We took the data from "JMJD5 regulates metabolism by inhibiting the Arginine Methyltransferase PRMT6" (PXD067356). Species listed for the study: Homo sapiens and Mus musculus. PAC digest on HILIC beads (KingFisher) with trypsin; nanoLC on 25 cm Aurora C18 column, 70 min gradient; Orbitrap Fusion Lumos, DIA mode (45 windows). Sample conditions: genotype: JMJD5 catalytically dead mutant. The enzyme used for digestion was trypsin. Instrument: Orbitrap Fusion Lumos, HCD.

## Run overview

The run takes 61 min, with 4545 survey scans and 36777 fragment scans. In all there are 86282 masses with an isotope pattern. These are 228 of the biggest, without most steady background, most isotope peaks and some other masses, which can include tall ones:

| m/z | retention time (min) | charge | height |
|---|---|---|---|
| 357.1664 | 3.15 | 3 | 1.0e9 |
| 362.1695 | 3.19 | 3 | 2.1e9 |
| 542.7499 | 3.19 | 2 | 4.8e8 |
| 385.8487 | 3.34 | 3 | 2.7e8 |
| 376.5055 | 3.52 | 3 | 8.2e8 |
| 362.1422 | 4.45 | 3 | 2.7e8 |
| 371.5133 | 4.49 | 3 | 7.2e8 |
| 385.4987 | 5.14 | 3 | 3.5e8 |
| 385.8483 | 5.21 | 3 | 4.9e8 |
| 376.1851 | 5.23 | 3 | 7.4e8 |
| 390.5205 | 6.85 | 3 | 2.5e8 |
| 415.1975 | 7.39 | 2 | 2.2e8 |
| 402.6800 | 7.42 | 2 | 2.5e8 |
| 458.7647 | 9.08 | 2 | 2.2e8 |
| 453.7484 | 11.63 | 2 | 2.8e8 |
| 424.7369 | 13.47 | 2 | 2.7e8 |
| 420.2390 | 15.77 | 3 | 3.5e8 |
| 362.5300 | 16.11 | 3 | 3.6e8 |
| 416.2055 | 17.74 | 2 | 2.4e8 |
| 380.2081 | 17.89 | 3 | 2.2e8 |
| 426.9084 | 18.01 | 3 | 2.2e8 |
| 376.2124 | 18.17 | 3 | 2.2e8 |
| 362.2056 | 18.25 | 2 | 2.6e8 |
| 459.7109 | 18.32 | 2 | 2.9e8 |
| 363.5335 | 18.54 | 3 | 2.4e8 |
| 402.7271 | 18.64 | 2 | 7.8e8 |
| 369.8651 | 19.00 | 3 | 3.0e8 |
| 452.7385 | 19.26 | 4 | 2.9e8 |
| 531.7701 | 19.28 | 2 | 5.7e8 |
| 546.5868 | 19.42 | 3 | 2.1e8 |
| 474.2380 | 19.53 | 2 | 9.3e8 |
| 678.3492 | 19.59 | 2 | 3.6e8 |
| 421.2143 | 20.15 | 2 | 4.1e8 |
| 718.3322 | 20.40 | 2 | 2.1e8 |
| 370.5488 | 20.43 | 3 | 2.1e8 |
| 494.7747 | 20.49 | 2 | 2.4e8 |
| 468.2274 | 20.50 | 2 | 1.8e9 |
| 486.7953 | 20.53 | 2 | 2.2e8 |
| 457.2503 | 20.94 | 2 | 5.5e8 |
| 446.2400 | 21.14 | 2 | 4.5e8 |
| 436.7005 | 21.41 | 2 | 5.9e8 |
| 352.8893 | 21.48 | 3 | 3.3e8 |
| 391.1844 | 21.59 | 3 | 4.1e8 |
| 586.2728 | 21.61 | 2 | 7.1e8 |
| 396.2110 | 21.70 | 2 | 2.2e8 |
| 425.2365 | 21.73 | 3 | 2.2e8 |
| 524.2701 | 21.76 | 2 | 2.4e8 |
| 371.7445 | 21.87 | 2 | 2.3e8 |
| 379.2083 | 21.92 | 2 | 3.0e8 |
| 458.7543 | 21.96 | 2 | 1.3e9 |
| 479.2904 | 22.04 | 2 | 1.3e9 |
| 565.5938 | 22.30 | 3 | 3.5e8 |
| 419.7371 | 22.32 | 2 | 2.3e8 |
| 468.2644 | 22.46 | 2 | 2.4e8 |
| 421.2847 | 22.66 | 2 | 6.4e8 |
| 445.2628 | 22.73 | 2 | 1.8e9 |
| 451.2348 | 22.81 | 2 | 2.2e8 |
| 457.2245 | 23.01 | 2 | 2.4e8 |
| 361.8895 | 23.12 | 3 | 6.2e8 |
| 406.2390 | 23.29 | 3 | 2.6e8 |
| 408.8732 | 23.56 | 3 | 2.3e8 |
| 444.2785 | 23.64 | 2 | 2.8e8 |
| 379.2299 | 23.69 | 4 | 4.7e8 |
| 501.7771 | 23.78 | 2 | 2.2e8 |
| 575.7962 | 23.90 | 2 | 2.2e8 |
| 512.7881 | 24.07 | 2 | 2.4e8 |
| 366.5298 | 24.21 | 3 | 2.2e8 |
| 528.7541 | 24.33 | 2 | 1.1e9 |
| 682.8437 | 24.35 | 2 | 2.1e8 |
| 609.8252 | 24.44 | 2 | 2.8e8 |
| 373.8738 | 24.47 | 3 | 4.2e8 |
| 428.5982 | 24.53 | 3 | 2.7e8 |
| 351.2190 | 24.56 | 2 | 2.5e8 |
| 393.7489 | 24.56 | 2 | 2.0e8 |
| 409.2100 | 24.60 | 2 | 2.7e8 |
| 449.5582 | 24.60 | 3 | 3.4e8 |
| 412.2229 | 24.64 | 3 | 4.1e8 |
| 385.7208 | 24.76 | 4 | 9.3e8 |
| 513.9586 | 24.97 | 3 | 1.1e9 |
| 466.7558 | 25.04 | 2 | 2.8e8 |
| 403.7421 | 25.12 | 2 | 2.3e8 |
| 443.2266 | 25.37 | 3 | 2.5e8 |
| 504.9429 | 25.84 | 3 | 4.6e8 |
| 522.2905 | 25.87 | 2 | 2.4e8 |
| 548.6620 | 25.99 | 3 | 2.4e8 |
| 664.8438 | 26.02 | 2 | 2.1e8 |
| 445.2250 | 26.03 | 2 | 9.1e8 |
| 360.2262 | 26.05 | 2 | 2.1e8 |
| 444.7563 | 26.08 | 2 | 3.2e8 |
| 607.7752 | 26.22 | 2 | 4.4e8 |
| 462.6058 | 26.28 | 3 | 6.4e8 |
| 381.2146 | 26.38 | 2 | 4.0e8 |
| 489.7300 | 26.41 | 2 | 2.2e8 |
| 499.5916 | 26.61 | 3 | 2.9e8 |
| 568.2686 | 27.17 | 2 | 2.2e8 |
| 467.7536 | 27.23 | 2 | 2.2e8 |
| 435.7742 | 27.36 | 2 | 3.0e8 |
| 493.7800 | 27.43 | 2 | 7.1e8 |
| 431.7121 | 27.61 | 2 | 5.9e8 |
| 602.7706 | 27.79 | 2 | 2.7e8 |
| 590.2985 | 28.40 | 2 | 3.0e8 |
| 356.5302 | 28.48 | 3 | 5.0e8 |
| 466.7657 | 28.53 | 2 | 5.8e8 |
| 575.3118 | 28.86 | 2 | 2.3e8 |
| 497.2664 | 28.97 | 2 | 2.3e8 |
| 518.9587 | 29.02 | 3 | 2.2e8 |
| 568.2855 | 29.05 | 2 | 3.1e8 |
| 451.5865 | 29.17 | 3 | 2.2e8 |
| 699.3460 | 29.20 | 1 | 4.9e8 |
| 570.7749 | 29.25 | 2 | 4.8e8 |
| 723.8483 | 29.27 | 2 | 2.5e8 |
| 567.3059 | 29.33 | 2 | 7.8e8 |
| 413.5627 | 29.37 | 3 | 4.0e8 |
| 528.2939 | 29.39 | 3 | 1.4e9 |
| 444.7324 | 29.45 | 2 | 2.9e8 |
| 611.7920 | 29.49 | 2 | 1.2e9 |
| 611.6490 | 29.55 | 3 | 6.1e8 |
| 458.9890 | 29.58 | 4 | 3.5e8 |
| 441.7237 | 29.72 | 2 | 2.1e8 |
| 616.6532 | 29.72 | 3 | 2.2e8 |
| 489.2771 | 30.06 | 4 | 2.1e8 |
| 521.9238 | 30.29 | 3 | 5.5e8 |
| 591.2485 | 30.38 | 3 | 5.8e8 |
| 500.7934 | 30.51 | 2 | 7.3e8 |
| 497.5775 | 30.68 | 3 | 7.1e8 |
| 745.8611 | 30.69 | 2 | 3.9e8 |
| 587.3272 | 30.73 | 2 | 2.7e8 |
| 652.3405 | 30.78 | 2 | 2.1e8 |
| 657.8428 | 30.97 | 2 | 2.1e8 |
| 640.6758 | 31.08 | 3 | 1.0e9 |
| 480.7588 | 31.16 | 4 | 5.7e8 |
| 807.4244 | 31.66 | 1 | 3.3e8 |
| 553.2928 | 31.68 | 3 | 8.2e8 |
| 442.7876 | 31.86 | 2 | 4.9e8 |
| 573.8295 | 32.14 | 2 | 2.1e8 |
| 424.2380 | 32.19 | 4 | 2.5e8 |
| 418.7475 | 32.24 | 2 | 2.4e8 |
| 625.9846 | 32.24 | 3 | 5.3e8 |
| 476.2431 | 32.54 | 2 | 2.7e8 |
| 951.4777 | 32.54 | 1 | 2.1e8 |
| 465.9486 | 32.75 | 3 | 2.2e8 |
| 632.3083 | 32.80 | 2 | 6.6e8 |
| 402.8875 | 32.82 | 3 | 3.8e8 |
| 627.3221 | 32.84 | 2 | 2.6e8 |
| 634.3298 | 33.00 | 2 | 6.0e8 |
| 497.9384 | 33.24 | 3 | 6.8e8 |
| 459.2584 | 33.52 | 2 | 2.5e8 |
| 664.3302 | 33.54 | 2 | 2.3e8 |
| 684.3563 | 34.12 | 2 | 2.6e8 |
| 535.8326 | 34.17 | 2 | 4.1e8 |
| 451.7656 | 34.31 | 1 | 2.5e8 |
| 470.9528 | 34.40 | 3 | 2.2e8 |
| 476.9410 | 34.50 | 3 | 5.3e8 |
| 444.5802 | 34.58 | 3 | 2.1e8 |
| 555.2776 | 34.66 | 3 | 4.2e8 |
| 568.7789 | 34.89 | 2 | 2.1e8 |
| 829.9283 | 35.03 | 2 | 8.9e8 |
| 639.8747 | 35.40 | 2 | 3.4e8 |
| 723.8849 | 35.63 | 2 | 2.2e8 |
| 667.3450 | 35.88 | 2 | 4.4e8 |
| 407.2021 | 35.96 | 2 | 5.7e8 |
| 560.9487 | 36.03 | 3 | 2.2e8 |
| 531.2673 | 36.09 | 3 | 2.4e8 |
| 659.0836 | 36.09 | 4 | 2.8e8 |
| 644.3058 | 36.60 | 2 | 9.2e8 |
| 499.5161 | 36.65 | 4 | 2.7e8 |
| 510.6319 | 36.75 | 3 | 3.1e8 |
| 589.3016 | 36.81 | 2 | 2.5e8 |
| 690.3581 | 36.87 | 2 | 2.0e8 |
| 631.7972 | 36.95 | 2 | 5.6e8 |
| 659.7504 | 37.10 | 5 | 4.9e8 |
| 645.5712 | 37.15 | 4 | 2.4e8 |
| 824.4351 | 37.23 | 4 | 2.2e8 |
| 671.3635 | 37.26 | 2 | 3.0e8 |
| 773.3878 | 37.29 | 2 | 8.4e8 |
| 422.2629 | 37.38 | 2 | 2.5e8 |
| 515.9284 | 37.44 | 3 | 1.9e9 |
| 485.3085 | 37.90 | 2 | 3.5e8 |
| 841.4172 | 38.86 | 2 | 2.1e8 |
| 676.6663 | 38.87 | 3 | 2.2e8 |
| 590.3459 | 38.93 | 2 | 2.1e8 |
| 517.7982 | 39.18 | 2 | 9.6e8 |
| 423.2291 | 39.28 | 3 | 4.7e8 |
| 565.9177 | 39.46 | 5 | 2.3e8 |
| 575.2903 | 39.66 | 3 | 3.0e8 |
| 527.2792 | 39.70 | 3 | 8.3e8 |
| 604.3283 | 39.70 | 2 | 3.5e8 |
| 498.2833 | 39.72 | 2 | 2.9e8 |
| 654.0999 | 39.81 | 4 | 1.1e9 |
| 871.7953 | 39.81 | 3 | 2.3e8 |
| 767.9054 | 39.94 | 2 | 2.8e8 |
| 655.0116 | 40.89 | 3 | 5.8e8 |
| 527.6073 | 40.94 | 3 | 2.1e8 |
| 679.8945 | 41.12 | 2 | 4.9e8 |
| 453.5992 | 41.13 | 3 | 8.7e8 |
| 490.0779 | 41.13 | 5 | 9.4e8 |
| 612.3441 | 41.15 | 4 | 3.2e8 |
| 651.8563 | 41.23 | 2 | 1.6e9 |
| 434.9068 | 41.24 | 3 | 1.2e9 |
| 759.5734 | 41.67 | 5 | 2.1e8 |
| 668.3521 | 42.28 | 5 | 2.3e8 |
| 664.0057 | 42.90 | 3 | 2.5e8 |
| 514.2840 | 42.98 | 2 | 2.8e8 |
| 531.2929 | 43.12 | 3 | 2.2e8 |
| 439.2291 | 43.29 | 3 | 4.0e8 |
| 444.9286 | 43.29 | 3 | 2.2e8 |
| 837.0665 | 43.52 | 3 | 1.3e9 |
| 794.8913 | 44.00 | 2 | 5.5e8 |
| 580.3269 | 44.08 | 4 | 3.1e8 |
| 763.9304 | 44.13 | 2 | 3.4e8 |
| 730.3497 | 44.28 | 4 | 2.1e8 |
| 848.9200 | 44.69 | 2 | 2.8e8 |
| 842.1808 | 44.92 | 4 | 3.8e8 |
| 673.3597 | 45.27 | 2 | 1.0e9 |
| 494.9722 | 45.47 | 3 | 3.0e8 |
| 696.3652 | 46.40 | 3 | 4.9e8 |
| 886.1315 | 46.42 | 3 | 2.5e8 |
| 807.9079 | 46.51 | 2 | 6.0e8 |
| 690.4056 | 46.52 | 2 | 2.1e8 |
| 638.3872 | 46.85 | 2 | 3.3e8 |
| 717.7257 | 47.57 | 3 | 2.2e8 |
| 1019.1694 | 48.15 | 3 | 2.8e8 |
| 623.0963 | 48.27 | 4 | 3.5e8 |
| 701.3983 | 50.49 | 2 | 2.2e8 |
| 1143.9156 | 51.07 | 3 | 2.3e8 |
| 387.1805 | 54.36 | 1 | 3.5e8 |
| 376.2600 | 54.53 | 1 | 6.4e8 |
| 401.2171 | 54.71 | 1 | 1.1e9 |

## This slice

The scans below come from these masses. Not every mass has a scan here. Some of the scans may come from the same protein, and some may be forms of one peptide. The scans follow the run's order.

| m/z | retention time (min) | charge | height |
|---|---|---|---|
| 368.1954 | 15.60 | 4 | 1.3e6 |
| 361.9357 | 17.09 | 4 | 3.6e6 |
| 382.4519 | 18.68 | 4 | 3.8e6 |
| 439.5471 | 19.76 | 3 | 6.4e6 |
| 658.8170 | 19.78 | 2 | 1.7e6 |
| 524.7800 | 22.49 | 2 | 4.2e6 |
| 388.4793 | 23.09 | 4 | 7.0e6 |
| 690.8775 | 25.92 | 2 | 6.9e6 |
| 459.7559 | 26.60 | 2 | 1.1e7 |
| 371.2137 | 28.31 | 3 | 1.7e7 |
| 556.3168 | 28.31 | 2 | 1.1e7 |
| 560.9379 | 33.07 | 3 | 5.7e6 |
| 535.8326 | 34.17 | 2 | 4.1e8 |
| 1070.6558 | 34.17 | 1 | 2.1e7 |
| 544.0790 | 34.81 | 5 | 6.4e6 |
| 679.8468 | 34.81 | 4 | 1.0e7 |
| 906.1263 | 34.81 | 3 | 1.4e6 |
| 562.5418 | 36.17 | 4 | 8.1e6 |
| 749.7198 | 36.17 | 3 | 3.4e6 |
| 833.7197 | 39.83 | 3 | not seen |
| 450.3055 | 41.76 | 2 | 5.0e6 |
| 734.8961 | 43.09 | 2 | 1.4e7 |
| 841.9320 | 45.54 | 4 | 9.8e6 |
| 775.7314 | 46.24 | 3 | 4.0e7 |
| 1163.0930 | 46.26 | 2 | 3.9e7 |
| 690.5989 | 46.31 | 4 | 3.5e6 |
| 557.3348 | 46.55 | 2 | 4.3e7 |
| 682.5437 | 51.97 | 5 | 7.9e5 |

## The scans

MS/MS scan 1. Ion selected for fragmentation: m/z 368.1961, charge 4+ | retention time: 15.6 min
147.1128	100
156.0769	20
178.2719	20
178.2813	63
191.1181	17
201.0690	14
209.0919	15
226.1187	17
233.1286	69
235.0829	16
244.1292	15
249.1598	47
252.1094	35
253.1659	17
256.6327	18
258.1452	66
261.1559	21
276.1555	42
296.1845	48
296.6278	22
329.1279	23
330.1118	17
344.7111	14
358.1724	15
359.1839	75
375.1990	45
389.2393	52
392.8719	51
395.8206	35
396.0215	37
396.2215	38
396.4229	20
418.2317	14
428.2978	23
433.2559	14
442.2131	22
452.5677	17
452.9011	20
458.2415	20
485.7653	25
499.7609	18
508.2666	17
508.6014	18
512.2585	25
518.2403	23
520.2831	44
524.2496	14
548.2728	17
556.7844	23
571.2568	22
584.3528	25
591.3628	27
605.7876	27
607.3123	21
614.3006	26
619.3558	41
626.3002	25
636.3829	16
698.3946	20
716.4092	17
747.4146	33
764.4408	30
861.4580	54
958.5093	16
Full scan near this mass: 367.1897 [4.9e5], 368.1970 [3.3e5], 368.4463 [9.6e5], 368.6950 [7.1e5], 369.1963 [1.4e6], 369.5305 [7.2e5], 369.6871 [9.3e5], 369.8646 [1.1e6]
Top hit: PYLRSVQNHNNK - 99%
Ion assignments:
  147.1128 y1
  233.1286 a2
  244.1292 y2-NH3
  256.6327 y4 2+
  261.1559 y2
  358.1724 y3-NH3
  375.1990 y3
  433.2559 YLR internal
  458.2415 y11 3+
  512.2585 y4
  626.3002 y5
  698.3946 b6-H2O
  716.4092 b6
  958.5093 b8

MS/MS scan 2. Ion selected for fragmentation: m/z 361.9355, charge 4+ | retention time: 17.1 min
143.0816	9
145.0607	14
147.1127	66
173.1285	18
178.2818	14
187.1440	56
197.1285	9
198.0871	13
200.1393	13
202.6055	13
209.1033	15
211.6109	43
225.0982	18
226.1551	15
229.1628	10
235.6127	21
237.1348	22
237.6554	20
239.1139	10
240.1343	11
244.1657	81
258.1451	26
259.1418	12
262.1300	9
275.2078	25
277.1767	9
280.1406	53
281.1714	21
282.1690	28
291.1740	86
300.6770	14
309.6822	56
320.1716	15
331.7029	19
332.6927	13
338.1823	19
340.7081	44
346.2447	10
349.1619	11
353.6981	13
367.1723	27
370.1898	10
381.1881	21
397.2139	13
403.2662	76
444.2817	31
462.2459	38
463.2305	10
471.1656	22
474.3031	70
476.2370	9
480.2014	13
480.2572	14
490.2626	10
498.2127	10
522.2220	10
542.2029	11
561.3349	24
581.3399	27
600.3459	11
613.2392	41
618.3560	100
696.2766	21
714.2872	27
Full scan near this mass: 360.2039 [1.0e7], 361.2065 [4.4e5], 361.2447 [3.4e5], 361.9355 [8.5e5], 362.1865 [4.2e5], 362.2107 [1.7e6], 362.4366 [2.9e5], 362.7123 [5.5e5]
Top hit: AAHSMDTLGSAGAKK - 99%
Ion assignments:
  143.0816 b2
  145.0607 GS internal
  147.1127 y1
  200.1393 AK internal
  209.1033 AH internal
  225.0982 HS internal
  237.6554 y5 2+
  240.1343 LGS-H2O internal
  258.1451 LGS internal
  262.1300 b3-H2O
  275.2078 y2
  280.1406 b3
  281.1714 y6 2+
  300.6770 y7-H2O 2+
  309.6822 y7 2+
  346.2447 y3
  349.1619 b4-H2O
  367.1723 b4
  403.2662 y4
  471.1656 HSMD internal
  474.3031 y5
  480.2014 b5-H2O
  498.2127 b5
  561.3349 y6
  600.3459 y7-H2O
  613.2392 b6
  618.3560 y7
  696.2766 b7-H2O
  714.2872 b7

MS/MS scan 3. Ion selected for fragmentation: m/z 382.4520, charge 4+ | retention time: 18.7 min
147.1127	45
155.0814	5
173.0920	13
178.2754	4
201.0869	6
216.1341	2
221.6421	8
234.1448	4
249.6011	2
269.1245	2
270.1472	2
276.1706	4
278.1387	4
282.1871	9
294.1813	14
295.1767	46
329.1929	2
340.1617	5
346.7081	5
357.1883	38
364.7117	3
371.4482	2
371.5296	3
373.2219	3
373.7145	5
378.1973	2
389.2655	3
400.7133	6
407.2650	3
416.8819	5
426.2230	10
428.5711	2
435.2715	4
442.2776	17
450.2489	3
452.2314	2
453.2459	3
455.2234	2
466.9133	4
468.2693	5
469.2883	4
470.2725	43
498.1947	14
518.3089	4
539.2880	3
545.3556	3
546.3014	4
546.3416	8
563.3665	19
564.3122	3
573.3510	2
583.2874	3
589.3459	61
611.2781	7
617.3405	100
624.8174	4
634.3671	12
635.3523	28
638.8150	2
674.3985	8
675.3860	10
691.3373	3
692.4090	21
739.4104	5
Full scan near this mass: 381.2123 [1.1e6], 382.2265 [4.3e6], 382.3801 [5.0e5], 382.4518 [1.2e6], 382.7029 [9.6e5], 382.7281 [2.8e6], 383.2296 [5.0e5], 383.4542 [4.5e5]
Top hit: unknown

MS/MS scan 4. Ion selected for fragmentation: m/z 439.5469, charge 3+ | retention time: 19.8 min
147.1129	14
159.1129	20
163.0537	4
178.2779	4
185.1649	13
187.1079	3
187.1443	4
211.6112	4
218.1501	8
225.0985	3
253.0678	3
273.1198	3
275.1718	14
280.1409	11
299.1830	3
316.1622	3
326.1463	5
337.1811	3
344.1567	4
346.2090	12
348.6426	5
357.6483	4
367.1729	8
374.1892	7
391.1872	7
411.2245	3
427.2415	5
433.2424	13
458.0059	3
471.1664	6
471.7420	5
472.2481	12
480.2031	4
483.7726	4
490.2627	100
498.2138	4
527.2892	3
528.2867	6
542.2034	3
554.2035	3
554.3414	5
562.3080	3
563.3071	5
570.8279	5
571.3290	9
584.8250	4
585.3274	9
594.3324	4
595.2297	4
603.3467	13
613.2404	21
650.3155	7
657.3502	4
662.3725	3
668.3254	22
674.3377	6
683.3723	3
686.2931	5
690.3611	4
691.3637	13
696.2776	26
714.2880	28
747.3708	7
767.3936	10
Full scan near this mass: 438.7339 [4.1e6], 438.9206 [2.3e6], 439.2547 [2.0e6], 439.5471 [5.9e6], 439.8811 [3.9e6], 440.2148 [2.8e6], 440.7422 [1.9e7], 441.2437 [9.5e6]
Compared with scan 2, this peptide measures about 128.09 Da lighter. Shared peaks include scan 2's b3, b4, b5, b6, b7 and y1. Moved by the same mass: scan 2's y3 to 218.1501 (y2 here), y4 to 275.1718 (y3 here), y5 to 346.2090 (y4 here), y6 to 433.2424 (y5 here), y7 to 490.2627 (y6 here).
Top hit: AAHSMDTLGSAGAK - 99%
Ion assignments:
  147.1129 y1
  218.1501 y2
  225.0985 HS internal
  273.1198 GSAG internal
  275.1718 y3
  280.1409 b3
  346.2090 y4
  348.6426 b7-H2O 2+
  357.6483 b7 2+
  367.1729 b4
  433.2424 y5
  471.1664 HSMD internal
  472.2481 y6-H2O
  480.2031 b5-H2O
  490.2627 y6
  498.2138 b5
  595.2297 b6-H2O
  603.3467 y7
  613.2404 b6
  686.2931 a7
  696.2776 b7-H2O
  714.2880 b7

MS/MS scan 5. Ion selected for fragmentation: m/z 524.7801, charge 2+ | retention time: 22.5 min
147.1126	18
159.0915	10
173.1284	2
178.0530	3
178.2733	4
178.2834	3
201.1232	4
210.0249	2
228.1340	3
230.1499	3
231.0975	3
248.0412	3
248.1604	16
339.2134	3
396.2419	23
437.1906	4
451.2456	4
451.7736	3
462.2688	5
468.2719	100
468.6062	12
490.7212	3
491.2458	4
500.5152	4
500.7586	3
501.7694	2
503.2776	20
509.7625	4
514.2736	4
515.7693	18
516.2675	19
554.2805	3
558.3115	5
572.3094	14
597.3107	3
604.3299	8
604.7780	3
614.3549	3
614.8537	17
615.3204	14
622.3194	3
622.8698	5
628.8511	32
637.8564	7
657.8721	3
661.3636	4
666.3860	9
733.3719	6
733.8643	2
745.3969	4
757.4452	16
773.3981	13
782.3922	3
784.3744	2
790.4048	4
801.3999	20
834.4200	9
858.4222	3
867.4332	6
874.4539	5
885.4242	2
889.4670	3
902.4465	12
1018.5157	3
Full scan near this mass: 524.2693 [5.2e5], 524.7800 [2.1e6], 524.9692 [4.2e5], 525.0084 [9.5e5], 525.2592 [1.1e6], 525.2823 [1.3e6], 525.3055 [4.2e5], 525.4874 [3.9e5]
Top hit: [+43.0058]-RQVSTWTK - 75%
Ion assignments:
  147.1126 y1
  159.0915 imm. W
  230.1499 y2-H2O
  248.1604 y2
  514.2736 b4
  515.7693 p-H2O 2+
  516.2675 p-NH3 2+
  597.3107 b5-H2O
  615.3204 b5
  622.3194 y5
  784.3744 b6-NH3
  801.3999 b6
  874.4539 a7
  885.4242 b7-NH3
  902.4465 b7

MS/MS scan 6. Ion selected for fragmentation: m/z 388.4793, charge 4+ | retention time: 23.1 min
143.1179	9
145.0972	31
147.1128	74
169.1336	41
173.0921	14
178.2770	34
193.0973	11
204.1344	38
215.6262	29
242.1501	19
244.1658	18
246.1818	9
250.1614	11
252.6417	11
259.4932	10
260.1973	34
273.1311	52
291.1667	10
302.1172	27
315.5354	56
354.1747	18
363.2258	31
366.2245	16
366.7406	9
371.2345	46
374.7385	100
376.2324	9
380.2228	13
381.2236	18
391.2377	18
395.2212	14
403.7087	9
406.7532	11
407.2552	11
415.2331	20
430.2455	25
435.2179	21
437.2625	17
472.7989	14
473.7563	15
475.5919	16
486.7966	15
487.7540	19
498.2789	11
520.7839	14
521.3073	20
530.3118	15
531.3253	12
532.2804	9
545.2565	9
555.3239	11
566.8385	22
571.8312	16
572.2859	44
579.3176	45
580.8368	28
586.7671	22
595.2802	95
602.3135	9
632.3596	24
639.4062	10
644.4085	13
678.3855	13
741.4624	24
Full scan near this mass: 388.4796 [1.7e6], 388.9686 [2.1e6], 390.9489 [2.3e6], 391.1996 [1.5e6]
Top hit: NLRRVHPVSTMIK - 99%
Ion assignments:
  147.1128 y1
  259.4932 b6 3+
  260.1973 y2
  366.2245 b3-H2O
  380.2228 b6-NH3 2+
  391.2377 y3
  437.2625 b7 2+
  486.7966 b8 2+
  521.3073 b9-H2O 2+
  530.3118 b9 2+
  571.8312 b10-H2O 2+
  579.3176 y5
  580.8368 b10 2+
  639.4062 b5
  678.3855 y6

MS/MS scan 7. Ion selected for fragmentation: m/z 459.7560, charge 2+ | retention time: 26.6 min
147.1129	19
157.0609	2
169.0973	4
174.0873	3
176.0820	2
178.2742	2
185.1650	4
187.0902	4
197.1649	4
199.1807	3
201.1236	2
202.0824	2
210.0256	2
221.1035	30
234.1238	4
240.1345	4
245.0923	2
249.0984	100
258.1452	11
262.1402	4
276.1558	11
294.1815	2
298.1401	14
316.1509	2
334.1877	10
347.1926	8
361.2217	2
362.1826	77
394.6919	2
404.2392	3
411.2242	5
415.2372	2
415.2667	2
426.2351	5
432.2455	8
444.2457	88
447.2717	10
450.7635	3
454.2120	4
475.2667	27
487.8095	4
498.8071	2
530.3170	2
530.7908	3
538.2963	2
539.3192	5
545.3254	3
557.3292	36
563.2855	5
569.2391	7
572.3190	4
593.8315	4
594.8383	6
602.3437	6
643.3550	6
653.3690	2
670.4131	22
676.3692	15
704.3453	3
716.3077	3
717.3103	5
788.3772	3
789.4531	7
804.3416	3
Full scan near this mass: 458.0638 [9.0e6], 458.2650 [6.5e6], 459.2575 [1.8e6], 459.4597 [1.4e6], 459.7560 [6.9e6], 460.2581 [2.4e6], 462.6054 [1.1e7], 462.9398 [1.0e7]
Top hit: [-17.0265]-QHILPAEK - 99%
Ion assignments:
  147.1129 y1
  169.0973 PA internal
  221.1035 a2
  249.0984 b2
  258.1452 y2-H2O
  276.1558 y2
  298.1401 PAE internal
  334.1877 a3
  347.1926 y3
  362.1826 b3
  404.2392 y7 2+
  411.2242 LPAE internal
  426.2351 y4-H2O
  444.2457 y4
  447.2717 a4
  475.2667 b4
  539.3192 y5-H2O
  557.3292 y5
  572.3190 b5
  643.3550 b6
  670.4131 y6

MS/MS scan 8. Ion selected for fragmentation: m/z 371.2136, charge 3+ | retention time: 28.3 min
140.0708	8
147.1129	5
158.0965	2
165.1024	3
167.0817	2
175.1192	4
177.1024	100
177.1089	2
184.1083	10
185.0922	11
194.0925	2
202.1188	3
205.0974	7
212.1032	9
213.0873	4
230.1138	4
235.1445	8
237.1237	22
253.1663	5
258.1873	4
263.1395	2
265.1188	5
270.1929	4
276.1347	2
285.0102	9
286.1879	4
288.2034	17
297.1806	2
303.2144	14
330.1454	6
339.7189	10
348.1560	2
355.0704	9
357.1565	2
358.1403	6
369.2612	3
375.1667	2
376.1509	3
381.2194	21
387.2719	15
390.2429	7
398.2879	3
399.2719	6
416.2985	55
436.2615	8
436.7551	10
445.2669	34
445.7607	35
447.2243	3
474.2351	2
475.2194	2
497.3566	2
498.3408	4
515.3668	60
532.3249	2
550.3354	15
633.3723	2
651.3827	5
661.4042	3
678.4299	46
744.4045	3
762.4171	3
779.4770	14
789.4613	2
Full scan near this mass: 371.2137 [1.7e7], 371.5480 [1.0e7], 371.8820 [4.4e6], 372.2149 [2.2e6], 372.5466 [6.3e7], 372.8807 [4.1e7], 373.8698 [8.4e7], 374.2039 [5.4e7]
Top hit: GFQTYVLRK - 99%
Ion assignments:
  147.1129 y1
  177.1024 a2
  202.1188 QT-CO internal
  205.0974 b2
  212.1032 QT-H2O internal
  230.1138 QT internal
  235.1445 YV-CO internal
  237.1237 TY-CO internal
  258.1873 y4 2+
  263.1395 YV internal
  265.1188 TY internal
  270.1929 LR internal
  276.1347 FQ internal
  286.1879 y2-NH3
  303.2144 y2
  339.7189 y5 2+
  369.2612 VLR internal
  390.2429 y6 2+
  398.2879 y3-H2O
  399.2719 y3-NH3
  416.2985 y3
  445.2669 y7-H2O 2+
  445.7607 y7-NH3 2+
  497.3566 y4-H2O
  498.3408 y4-NH3
  515.3668 y4
  532.3249 YVLR internal
  661.4042 y5-NH3
  678.4299 y5
  779.4770 y6

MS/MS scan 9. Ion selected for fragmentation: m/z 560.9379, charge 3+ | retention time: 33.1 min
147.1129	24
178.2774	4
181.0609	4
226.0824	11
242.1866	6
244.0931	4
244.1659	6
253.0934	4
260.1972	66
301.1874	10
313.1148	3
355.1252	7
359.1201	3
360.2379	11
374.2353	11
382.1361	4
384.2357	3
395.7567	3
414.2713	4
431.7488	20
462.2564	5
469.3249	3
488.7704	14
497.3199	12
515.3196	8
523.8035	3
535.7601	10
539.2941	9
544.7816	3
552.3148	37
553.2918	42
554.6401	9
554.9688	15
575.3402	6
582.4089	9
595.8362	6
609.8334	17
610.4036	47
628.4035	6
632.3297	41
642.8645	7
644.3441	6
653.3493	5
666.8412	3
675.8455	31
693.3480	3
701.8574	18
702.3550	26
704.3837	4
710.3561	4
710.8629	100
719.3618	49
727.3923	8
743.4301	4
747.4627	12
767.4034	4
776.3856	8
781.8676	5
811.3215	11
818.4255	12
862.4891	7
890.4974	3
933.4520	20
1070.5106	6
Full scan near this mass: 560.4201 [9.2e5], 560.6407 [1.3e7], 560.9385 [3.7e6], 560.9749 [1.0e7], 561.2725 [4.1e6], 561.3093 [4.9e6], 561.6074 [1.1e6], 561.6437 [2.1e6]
Top hit: ENSSC[+57.0215]GRFDITIGPK - 99%
Ion assignments:
  147.1129 y1
  226.0824 b2-H2O
  244.0931 b2
  244.1659 y2
  301.1874 y3
  313.1148 b3-H2O
  414.2713 y4
  515.3196 y5
  523.8035 y9 2+
  552.3148 y10 2+
  628.4035 y6
  632.3297 y11 2+
  666.8412 y12-H2O 2+
  675.8455 y12 2+
  710.3561 y13-H2O 2+
  719.3618 y13 2+
  743.4301 y7
  776.3856 y14 2+
  890.4974 y8
Likely also present: LRNLLHDNELSDLK (3+), giving y2 260.1972, b3 384.2357, y4 462.2564, b4 497.3199, y5 575.3402, b5 610.4036, y6 704.3837, b6 747.4627, y7 818.4255, b7 862.4891, y8 933.4520, y9 1070.5106

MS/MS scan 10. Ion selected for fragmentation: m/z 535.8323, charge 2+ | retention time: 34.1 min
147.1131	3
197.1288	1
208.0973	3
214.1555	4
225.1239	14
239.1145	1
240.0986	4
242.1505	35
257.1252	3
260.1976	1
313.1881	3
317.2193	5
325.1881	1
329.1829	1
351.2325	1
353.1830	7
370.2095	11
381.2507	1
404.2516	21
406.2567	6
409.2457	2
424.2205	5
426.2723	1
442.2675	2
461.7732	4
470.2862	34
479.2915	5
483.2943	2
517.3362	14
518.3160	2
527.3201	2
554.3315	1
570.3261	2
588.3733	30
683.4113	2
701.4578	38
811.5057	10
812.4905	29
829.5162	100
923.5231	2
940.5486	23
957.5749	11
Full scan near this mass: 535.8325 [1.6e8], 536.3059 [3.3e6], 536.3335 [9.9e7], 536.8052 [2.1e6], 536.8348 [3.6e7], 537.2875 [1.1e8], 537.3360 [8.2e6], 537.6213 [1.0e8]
Top hit: IQQLAISGLK - 99%
Ion assignments:
  147.1131 y1
  214.1555 a2
  225.1239 b2-NH3
  242.1505 b2
  257.1252 QQ internal
  260.1976 y2
  313.1881 QLA internal
  317.2193 y3
  329.1829 AISG internal
  351.2325 y7 2+
  353.1830 b3-NH3
  370.2095 b3
  404.2516 y4
  406.2567 y8-H2O 2+
  426.2723 QLAI internal
  470.2862 y9-H2O 2+
  479.2915 y9 2+
  483.2943 b4
  517.3362 y5
  527.3201 p-NH3 2+
  554.3315 b5
  588.3733 y6
  701.4578 y7
  811.5057 y8-H2O
  812.4905 y8-NH3
  829.5162 y8
  940.5486 y9-NH3
  957.5749 y9

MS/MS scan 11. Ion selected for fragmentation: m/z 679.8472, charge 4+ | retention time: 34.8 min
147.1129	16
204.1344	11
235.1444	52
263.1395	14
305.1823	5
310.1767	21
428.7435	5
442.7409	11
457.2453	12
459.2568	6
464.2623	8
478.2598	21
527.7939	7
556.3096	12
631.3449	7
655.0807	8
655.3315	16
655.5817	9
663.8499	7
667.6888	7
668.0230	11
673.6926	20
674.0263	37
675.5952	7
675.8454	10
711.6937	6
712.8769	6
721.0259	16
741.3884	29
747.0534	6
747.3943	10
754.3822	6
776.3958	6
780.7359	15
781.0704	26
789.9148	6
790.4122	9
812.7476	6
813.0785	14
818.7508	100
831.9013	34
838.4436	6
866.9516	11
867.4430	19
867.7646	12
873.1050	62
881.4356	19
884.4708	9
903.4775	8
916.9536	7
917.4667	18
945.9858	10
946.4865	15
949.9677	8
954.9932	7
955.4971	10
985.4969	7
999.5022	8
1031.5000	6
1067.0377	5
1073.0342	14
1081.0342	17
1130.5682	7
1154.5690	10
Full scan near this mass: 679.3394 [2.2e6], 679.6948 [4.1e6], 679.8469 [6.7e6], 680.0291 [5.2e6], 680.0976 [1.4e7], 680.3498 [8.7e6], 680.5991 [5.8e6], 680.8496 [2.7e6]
Top hit: VYNTLRHAVGTMYRSEGPQVFYK - 99%
Ion assignments:
  147.1129 y1
  235.1444 a2
  263.1395 b2
  310.1767 y2
  442.7409 b7 2+
  457.2453 y3
  478.2598 b8 2+
  527.7939 b9 2+
  556.3096 y4
  655.0807 y22 4+
  655.3315 y22 4+ iso1
  655.5817 y22 4+ iso2
  675.5952 p-NH3 4+
  675.8454 p-NH3 4+ iso1
  721.0259 b19 3+
  747.0534 y19 3+
  747.3943 y19 3+ iso1
  780.7359 y20 3+
  781.0704 y20 3+ iso1
  818.7508 y21 3+
  831.9013 y14 2+
  838.4436 y7
  867.4430 b7-NH3
  873.1050 y22 3+
  881.4356 y15 2+
  884.4708 b7
  916.9536 y16 2+
  1081.0342 b19 2+
  1130.5682 b20 2+

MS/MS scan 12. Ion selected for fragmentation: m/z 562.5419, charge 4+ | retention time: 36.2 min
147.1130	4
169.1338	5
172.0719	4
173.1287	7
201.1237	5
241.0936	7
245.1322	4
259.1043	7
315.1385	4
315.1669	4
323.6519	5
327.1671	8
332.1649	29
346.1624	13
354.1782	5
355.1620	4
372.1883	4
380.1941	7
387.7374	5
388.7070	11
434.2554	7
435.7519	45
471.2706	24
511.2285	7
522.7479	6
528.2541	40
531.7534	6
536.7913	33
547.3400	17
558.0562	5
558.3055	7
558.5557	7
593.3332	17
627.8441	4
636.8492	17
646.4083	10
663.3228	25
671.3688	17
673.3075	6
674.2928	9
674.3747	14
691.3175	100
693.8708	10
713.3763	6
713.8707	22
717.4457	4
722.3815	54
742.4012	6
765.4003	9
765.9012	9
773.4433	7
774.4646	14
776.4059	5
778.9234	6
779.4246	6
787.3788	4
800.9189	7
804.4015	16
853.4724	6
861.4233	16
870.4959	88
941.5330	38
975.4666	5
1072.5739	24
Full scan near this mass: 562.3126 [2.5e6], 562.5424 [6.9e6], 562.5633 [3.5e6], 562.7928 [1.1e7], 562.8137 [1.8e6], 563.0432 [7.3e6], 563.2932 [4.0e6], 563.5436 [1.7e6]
Top hit: QRENYLGNSLMAPVGRWQK - 99%
Ion assignments:
  147.1130 y1
  172.0719 GN internal
  173.1287 SL-CO internal
  201.1237 SL internal
  241.0936 GNS-H2O internal
  245.1322 LM internal
  259.1043 GNS internal
  315.1669 NSL internal
  332.1649 SLM internal
  346.1624 b5 2+
  372.1883 LGNS internal
  435.7519 y7 2+
  471.2706 y8 2+
  511.2285 b4-NH3
  522.7479 b9-H2O 2+
  528.2541 b4
  531.7534 b9 2+
  536.7913 y9 2+
  593.3332 y10 2+
  627.8441 y11-H2O 2+
  636.8492 y11 2+
  663.3228 a5
  673.3075 b5-H2O
  674.2928 b5-NH3
  674.3747 y5
  691.3175 b5
  693.8708 y12 2+
  713.3763 y13-H2O 2+
  713.8707 y13-NH3 2+
  722.3815 y13 2+
  773.4433 y6
  776.4059 a6
  778.9234 y14 2+
  779.4246 y14 2+ iso1
  804.4015 b6
  853.4724 y7-NH3
  861.4233 b7
  870.4959 y7
  941.5330 y8
  975.4666 b8
  1072.5739 y9

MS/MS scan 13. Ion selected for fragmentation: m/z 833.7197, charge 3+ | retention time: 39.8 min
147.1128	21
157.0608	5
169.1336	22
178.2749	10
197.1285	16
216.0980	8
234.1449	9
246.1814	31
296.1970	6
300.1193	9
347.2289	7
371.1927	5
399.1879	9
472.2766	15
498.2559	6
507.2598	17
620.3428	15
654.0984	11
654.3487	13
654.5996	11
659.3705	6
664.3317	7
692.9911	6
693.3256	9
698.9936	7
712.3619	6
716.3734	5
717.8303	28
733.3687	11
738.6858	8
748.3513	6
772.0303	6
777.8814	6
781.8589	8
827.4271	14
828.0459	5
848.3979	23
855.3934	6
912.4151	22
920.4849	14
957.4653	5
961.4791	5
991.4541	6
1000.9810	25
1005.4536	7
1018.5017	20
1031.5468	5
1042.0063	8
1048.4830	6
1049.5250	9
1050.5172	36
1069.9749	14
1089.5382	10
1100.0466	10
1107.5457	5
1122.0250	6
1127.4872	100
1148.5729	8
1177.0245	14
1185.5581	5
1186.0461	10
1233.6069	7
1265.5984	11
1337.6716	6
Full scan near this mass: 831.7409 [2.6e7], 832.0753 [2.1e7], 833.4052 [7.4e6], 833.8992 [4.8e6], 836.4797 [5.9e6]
Top hit: [+42.0106]-MFGSSRGGVRGGQDQFNWEDVK - 90%
Ion assignments:
  147.1128 y1
  246.1814 y2
  717.8303 b14 2+
  781.8589 b15 2+
  828.0459 p-NH3 3+
  855.3934 b16 2+
  912.4151 b17 2+
  1005.4536 b18 2+
  1069.9749 b19 2+
  1127.4872 b20 2+
  1177.0245 b21 2+

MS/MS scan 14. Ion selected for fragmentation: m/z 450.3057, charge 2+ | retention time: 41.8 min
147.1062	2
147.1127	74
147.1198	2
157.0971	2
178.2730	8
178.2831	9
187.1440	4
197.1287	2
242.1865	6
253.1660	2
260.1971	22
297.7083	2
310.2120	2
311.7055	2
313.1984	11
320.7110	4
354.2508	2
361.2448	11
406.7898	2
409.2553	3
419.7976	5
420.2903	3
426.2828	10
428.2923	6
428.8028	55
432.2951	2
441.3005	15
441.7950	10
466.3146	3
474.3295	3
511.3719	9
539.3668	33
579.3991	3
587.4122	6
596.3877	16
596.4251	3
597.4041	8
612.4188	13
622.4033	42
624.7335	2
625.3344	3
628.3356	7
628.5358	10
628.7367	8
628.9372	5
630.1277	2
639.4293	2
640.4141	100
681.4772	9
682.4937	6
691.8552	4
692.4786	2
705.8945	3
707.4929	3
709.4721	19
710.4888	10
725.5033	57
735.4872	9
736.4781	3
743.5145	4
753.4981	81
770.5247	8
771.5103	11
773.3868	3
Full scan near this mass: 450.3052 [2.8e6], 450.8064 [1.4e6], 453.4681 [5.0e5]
Top hit: [+43.0058]-IRLLTLK - 85%
Ion assignments:
  147.1127 y1
  157.0971 b1
  242.1865 y2-H2O
  260.1971 y2
  311.7055 b5-H2O 2+
  313.1984 b2
  320.7110 b5 2+
  361.2448 y3
  409.2553 b3-NH3
  426.2828 b3
  441.3005 p-H2O 2+
  441.7950 p-NH3 2+
  474.3295 y4
  511.3719 a4
  539.3668 b4
  587.4122 y5
  612.4188 a5
  622.4033 b5-H2O
  640.4141 b5
  725.5033 y6-H2O
  735.4872 b6-H2O
  736.4781 b6-NH3
  743.5145 y6
  753.4981 b6

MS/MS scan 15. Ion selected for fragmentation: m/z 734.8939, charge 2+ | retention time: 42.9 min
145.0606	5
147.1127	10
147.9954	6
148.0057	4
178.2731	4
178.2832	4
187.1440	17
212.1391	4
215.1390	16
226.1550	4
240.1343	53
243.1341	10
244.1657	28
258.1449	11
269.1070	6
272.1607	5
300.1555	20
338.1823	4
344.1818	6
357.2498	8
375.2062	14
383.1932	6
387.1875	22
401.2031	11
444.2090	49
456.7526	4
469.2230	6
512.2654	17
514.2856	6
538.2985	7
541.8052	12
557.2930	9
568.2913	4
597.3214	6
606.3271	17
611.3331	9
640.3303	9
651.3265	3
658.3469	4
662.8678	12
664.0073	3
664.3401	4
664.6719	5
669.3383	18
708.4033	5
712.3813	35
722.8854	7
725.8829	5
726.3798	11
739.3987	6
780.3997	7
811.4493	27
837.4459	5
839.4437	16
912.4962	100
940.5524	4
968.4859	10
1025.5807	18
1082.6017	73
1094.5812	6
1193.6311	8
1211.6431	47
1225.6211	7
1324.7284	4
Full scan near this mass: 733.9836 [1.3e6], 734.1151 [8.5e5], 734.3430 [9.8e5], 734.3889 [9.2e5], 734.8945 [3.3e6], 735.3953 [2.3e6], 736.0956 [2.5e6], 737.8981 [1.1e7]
Top hit: [+43.0058]-TIEGITVTVHMPK - 90%
Ion assignments:
  145.0606 b1
  147.1127 y1
  187.1440 IT-CO internal
  215.1390 IT internal
  226.1550 y2-H2O
  240.1343 b2-H2O
  243.1341 IE internal
  244.1657 y2
  258.1449 b2
  269.1070 HM internal
  272.1607 GIT internal
  300.1555 IEG internal
  338.1823 TVH internal
  375.2062 y3
  387.1875 b3
  401.2031 EGIT internal
  444.2090 b4
  456.7526 y8 2+
  469.2230 TVHM internal
  512.2654 y4
  541.8052 y10 2+
  557.2930 b5
  597.3214 y11-H2O 2+
  606.3271 y11 2+
  611.3331 y5
  640.3303 b6-H2O
  658.3469 b6
  662.8678 y12 2+
  712.3813 y6
  725.8829 p-H2O 2+
  726.3798 p-NH3 2+
  739.3987 b7-H2O
  811.4493 y7
  912.4962 y8
  1025.5807 y9
  1082.6017 y10
  1094.5812 b10
  1193.6311 y11-H2O
  1211.6431 y11
  1225.6211 b11
  1324.7284 y12

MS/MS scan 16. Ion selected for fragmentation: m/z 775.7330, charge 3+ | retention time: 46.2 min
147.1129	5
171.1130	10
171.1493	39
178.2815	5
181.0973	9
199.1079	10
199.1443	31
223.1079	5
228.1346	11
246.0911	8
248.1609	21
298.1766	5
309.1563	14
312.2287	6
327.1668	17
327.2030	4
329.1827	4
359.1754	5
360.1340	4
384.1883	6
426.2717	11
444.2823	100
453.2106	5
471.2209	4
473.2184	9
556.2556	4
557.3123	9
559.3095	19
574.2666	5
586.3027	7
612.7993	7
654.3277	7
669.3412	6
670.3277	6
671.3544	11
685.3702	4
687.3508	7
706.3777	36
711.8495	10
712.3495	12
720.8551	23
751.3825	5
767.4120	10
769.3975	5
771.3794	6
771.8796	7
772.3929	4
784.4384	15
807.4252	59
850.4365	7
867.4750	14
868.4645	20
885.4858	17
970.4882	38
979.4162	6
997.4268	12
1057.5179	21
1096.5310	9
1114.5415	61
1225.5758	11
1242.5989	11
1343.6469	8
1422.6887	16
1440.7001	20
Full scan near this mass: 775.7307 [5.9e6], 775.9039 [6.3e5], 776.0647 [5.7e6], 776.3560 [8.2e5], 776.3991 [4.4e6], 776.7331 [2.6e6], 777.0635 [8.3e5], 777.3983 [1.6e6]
Top hit: VVLNMNLTPTQGSYTFDPVTK - 99%
Ion assignments:
  147.1129 y1
  171.1130 TP-CO internal
  171.1493 a2
  181.0973 TP-H2O internal
  199.1079 TP internal
  199.1443 b2
  228.1346 LN internal
  246.0911 NM internal
  248.1609 y2
  298.1766 PVT internal
  309.1563 PTQ-H2O internal
  312.2287 b3
  327.1668 PTQ internal
  327.2030 VLN internal
  329.1827 NLT internal
  359.1754 LNM internal
  360.1340 NMN internal
  384.1883 PTQG internal
  426.2717 b4
  444.2823 y4
  471.2209 PTQGS internal
  473.2184 LNMN internal
  557.3123 b5
  559.3095 y5
  612.7993 y11-H2O 2+
  654.3277 b6-NH3
  671.3544 b6
  706.3777 y6
  711.8495 y13-H2O 2+
  712.3495 y13-H2O 2+ iso1
  720.8551 y13 2+
  767.4120 b7-NH3
  771.3794 y14 2+
  771.8796 y14 2+ iso1
  784.4384 b7
  807.4252 y7
  867.4750 b8-H2O
  868.4645 b8-NH3
  885.4858 b8
  970.4882 y8
  1057.5179 y9
  1096.5310 y10-H2O
  1114.5415 y10
  1225.5758 y11-NH3
  1242.5989 y11
  1343.6469 y12
  1422.6887 y13-H2O
  1440.7001 y13

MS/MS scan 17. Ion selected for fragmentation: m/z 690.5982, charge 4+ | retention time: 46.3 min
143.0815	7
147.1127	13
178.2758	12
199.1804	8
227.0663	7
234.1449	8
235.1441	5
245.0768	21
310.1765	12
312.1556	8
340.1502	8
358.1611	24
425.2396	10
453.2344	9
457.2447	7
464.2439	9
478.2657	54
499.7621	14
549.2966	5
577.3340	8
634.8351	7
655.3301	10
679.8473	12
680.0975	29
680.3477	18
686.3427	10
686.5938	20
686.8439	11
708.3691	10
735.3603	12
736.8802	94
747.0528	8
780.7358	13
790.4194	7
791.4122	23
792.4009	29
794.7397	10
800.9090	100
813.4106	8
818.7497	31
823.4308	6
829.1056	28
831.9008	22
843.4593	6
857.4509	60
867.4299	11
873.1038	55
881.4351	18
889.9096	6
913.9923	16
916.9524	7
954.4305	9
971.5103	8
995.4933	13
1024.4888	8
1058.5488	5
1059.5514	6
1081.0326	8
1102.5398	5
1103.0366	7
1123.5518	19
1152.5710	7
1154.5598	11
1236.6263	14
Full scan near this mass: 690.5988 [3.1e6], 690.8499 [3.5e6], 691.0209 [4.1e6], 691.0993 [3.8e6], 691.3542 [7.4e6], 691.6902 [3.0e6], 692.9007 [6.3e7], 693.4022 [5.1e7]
Against scan 11, this peptide measures about 43.00 Da heavier. The peaks in common include scan 11's y3, y14 2+, y15 2+, y16 2+, y19 3+, y20 3+, y21 3+ and y22 3+. Shifted by that mass, divided by the ion's charge: scan 11's b7 2+ to 464.2439, b8 2+ to 499.7621, b9 2+ to 549.2966, b19 2+ to 1102.5398, b19 3+ to 735.3603.
Top hit: [+43.0058]-VYNTLRHAVGTMYRSEGPQVFYK - 80%
Ion assignments:
  143.0815 b1
  147.1127 y1
  310.1765 y2
  457.2447 y3
  464.2439 b7 2+
  499.7621 b8 2+
  549.2966 b9 2+
  686.3427 p-NH3 4+
  686.5938 p-NH3 4+ iso1
  686.8439 p-NH3 4+ iso2
  735.3603 b19 3+
  747.0528 y19 3+
  780.7358 y20 3+
  790.4194 b6
  818.7497 y21 3+
  831.9008 y14 2+
  873.1038 y22 3+
  881.4351 y15 2+
  916.9524 y16 2+
  1102.5398 b19 2+
  1103.0366 b19 2+ iso1

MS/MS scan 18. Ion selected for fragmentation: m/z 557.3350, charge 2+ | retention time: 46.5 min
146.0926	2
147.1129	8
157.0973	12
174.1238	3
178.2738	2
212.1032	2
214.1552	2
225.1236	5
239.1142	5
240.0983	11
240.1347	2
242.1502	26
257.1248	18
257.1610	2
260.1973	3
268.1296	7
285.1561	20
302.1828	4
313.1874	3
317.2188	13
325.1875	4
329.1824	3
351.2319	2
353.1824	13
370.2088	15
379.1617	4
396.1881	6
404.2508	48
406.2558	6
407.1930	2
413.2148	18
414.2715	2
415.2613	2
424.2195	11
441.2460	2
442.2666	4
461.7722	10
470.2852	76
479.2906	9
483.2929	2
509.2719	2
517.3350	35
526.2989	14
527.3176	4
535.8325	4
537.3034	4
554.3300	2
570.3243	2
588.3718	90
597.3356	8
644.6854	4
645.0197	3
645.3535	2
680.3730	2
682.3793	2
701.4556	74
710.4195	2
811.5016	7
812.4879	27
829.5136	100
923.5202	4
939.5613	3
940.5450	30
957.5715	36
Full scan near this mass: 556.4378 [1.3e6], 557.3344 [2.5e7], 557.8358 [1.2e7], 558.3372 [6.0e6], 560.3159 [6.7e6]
Relative to scan 10, this peptide measures about 43.01 Da heavier. Recurring here: that scan's y4, y5, y6, y7, y7 2+, y8, y9 and y9 2+. Shifted by that mass: scan 10's b2 to 285.1561, b3 to 413.2148, b4 to 526.2989, b5 to 597.3356.
Top hit: [+43.0058]-IQQLAISGLK - 65%
Ion assignments:
  147.1129 y1
  157.0973 b1
  214.1552 QL-CO internal
  242.1502 QL internal
  257.1248 QQ internal
  257.1610 a2
  260.1973 y2
  268.1296 b2-NH3
  285.1561 b2
  313.1874 QLA internal
  317.2188 y3
  329.1824 AISG internal
  351.2319 y7 2+
  370.2088 QQL internal
  396.1881 b3-NH3
  404.2508 y4
  406.2558 y8-H2O 2+
  413.2148 b3
  415.2613 y8 2+
  441.2460 QQLA internal
  470.2852 y9-H2O 2+
  479.2906 y9 2+
  509.2719 b4-NH3
  517.3350 y5
  526.2989 b4
  588.3718 y6
  597.3356 b5
  701.4556 y7
  710.4195 b6
  811.5016 y8-H2O
  812.4879 y8-NH3
  829.5136 y8
  939.5613 y9-H2O
  940.5450 y9-NH3
  957.5715 y9

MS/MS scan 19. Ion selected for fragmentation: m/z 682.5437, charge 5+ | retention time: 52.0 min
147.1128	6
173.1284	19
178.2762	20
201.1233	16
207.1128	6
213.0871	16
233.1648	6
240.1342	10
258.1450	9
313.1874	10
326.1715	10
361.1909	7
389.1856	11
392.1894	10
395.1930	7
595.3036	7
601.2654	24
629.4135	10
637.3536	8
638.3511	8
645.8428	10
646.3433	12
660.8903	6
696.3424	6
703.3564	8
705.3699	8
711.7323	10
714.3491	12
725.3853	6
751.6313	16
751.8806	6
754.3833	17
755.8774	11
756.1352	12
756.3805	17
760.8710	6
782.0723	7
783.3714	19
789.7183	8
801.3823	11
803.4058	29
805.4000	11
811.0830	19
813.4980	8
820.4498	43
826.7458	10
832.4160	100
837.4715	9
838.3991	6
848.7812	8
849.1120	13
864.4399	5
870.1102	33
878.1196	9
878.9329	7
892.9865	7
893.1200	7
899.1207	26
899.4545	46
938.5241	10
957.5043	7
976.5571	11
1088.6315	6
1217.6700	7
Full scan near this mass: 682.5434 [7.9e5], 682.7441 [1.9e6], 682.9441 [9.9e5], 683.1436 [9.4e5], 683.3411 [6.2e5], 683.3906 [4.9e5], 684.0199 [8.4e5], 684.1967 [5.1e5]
Top hit: LSGMPDLSLSFM[+15.9949]NPRLLDDVSFHPC[+57.0215]IRFK - 99%
Ion assignments:
  147.1128 y1
  173.1284 a2
  201.1233 b2
  213.0871 PD internal
  240.1342 b3-H2O
  258.1450 b3
  326.1715 PDL internal
  361.1909 a4
  389.1856 b4
  601.2654 b6
  645.8428 y10 2+
  646.3433 y10 2+ iso1
  696.3424 b7-H2O
  703.3564 y11 2+
  705.3699 y17 3+
  714.3491 b7
  754.3833 y18 3+
  760.8710 y12 2+
  783.3714 b8-H2O
  801.3823 b8
  803.4058 y19 3+
  820.4498 y6
  832.4160 y20 3+
  870.1102 y21 3+
  899.1207 y22 3+
  899.4545 y22 3+ iso1
  957.5043 y7

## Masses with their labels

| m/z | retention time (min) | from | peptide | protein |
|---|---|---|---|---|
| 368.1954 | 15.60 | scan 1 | PYLRSVQNHNNK | CLTC |
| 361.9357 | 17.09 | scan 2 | AAHSMDTLGSAGAKK | ACAD11 |
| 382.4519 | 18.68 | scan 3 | unassigned | - |
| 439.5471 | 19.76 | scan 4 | AAHSMDTLGSAGAK | ACAD11 |
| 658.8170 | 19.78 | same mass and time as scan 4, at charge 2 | AAHSMDTLGSAGAK | ACAD11 |
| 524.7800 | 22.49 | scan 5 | [+43.0058]-RQVSTWTK (uncertain) | ACAD11, if the peptide is right |
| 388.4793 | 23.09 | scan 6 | NLRRVHPVSTMIK | LDHA |
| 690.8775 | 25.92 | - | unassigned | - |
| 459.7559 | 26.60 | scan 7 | [-17.0265]-QHILPAEK | ACAD11 |
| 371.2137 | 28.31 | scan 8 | GFQTYVLRK | ACAD11 |
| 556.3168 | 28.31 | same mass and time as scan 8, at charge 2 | GFQTYVLRK | ACAD11 |
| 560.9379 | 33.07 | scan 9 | ENSSC[+57.0215]GRFDITIGPK | AP3M1 |
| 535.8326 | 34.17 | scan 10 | IQQLAISGLK | AP3M1 (or a close relative) |
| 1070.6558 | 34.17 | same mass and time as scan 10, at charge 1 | IQQLAISGLK | AP3M1 (or a close relative) |
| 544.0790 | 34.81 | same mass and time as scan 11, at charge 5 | VYNTLRHAVGTMYRSEGPQVFYK | SLC25A19 |
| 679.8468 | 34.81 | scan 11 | VYNTLRHAVGTMYRSEGPQVFYK | SLC25A19 |
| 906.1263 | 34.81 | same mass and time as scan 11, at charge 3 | VYNTLRHAVGTMYRSEGPQVFYK | SLC25A19 |
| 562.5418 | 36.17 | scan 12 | QRENYLGNSLMAPVGRWQK | MMTAG2 |
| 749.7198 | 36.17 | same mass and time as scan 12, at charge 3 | QRENYLGNSLMAPVGRWQK | MMTAG2 |
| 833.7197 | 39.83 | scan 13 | [+42.0106]-MFGSSRGGVRGGQDQFNWEDVK | MMTAG2 |
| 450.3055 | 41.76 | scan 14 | [+43.0058]-IRLLTLK | ACAD11 |
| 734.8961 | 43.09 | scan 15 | [+43.0058]-TIEGITVTVHMPK | AP3M1 |
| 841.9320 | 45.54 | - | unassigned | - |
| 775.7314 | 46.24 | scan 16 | VVLNMNLTPTQGSYTFDPVTK | AP3M1 |
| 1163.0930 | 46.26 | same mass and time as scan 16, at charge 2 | VVLNMNLTPTQGSYTFDPVTK | AP3M1 |
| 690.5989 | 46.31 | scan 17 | [+43.0058]-VYNTLRHAVGTMYRSEGPQVFYK (uncertain) | SLC25A19, if the peptide is right |
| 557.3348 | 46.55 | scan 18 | [+43.0058]-IQQLAISGLK (uncertain) | AP3M1 (or a close relative), if the peptide is right |
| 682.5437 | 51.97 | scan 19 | LSGMPDLSLSFM[+15.9949]NPRLLDDVSFHPC[+57.0215]IRFK | AP3M1 |

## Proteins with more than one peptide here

- Scans 2, 4, 7, 8 and 14: 5 peptides of Acyl-CoA dehydrogenase family member 11 (ACAD11, Q709F0). These scans cover residues 63-71, 392-399 and 684-705 of its 780 residues. Scan 5 may belong here too.
- Scans 9, 10, 15, 16 and 19: 5 peptides of AP-3 complex subunit mu-1 (AP3M1, Q9Y2T2). These scans cover residues 212-240, 284-298, 304-337 and 379-388 of its 418 residues. 1 of the peptides could also come from a close relative. Scan 18 may belong here too.
- Scans 12 and 13: 2 peptides of Multiple myeloma tumor-associated protein 2 (MMTAG2, Q9BU76). These scans cover residues 1-22 and 26-44 of its 263 residues.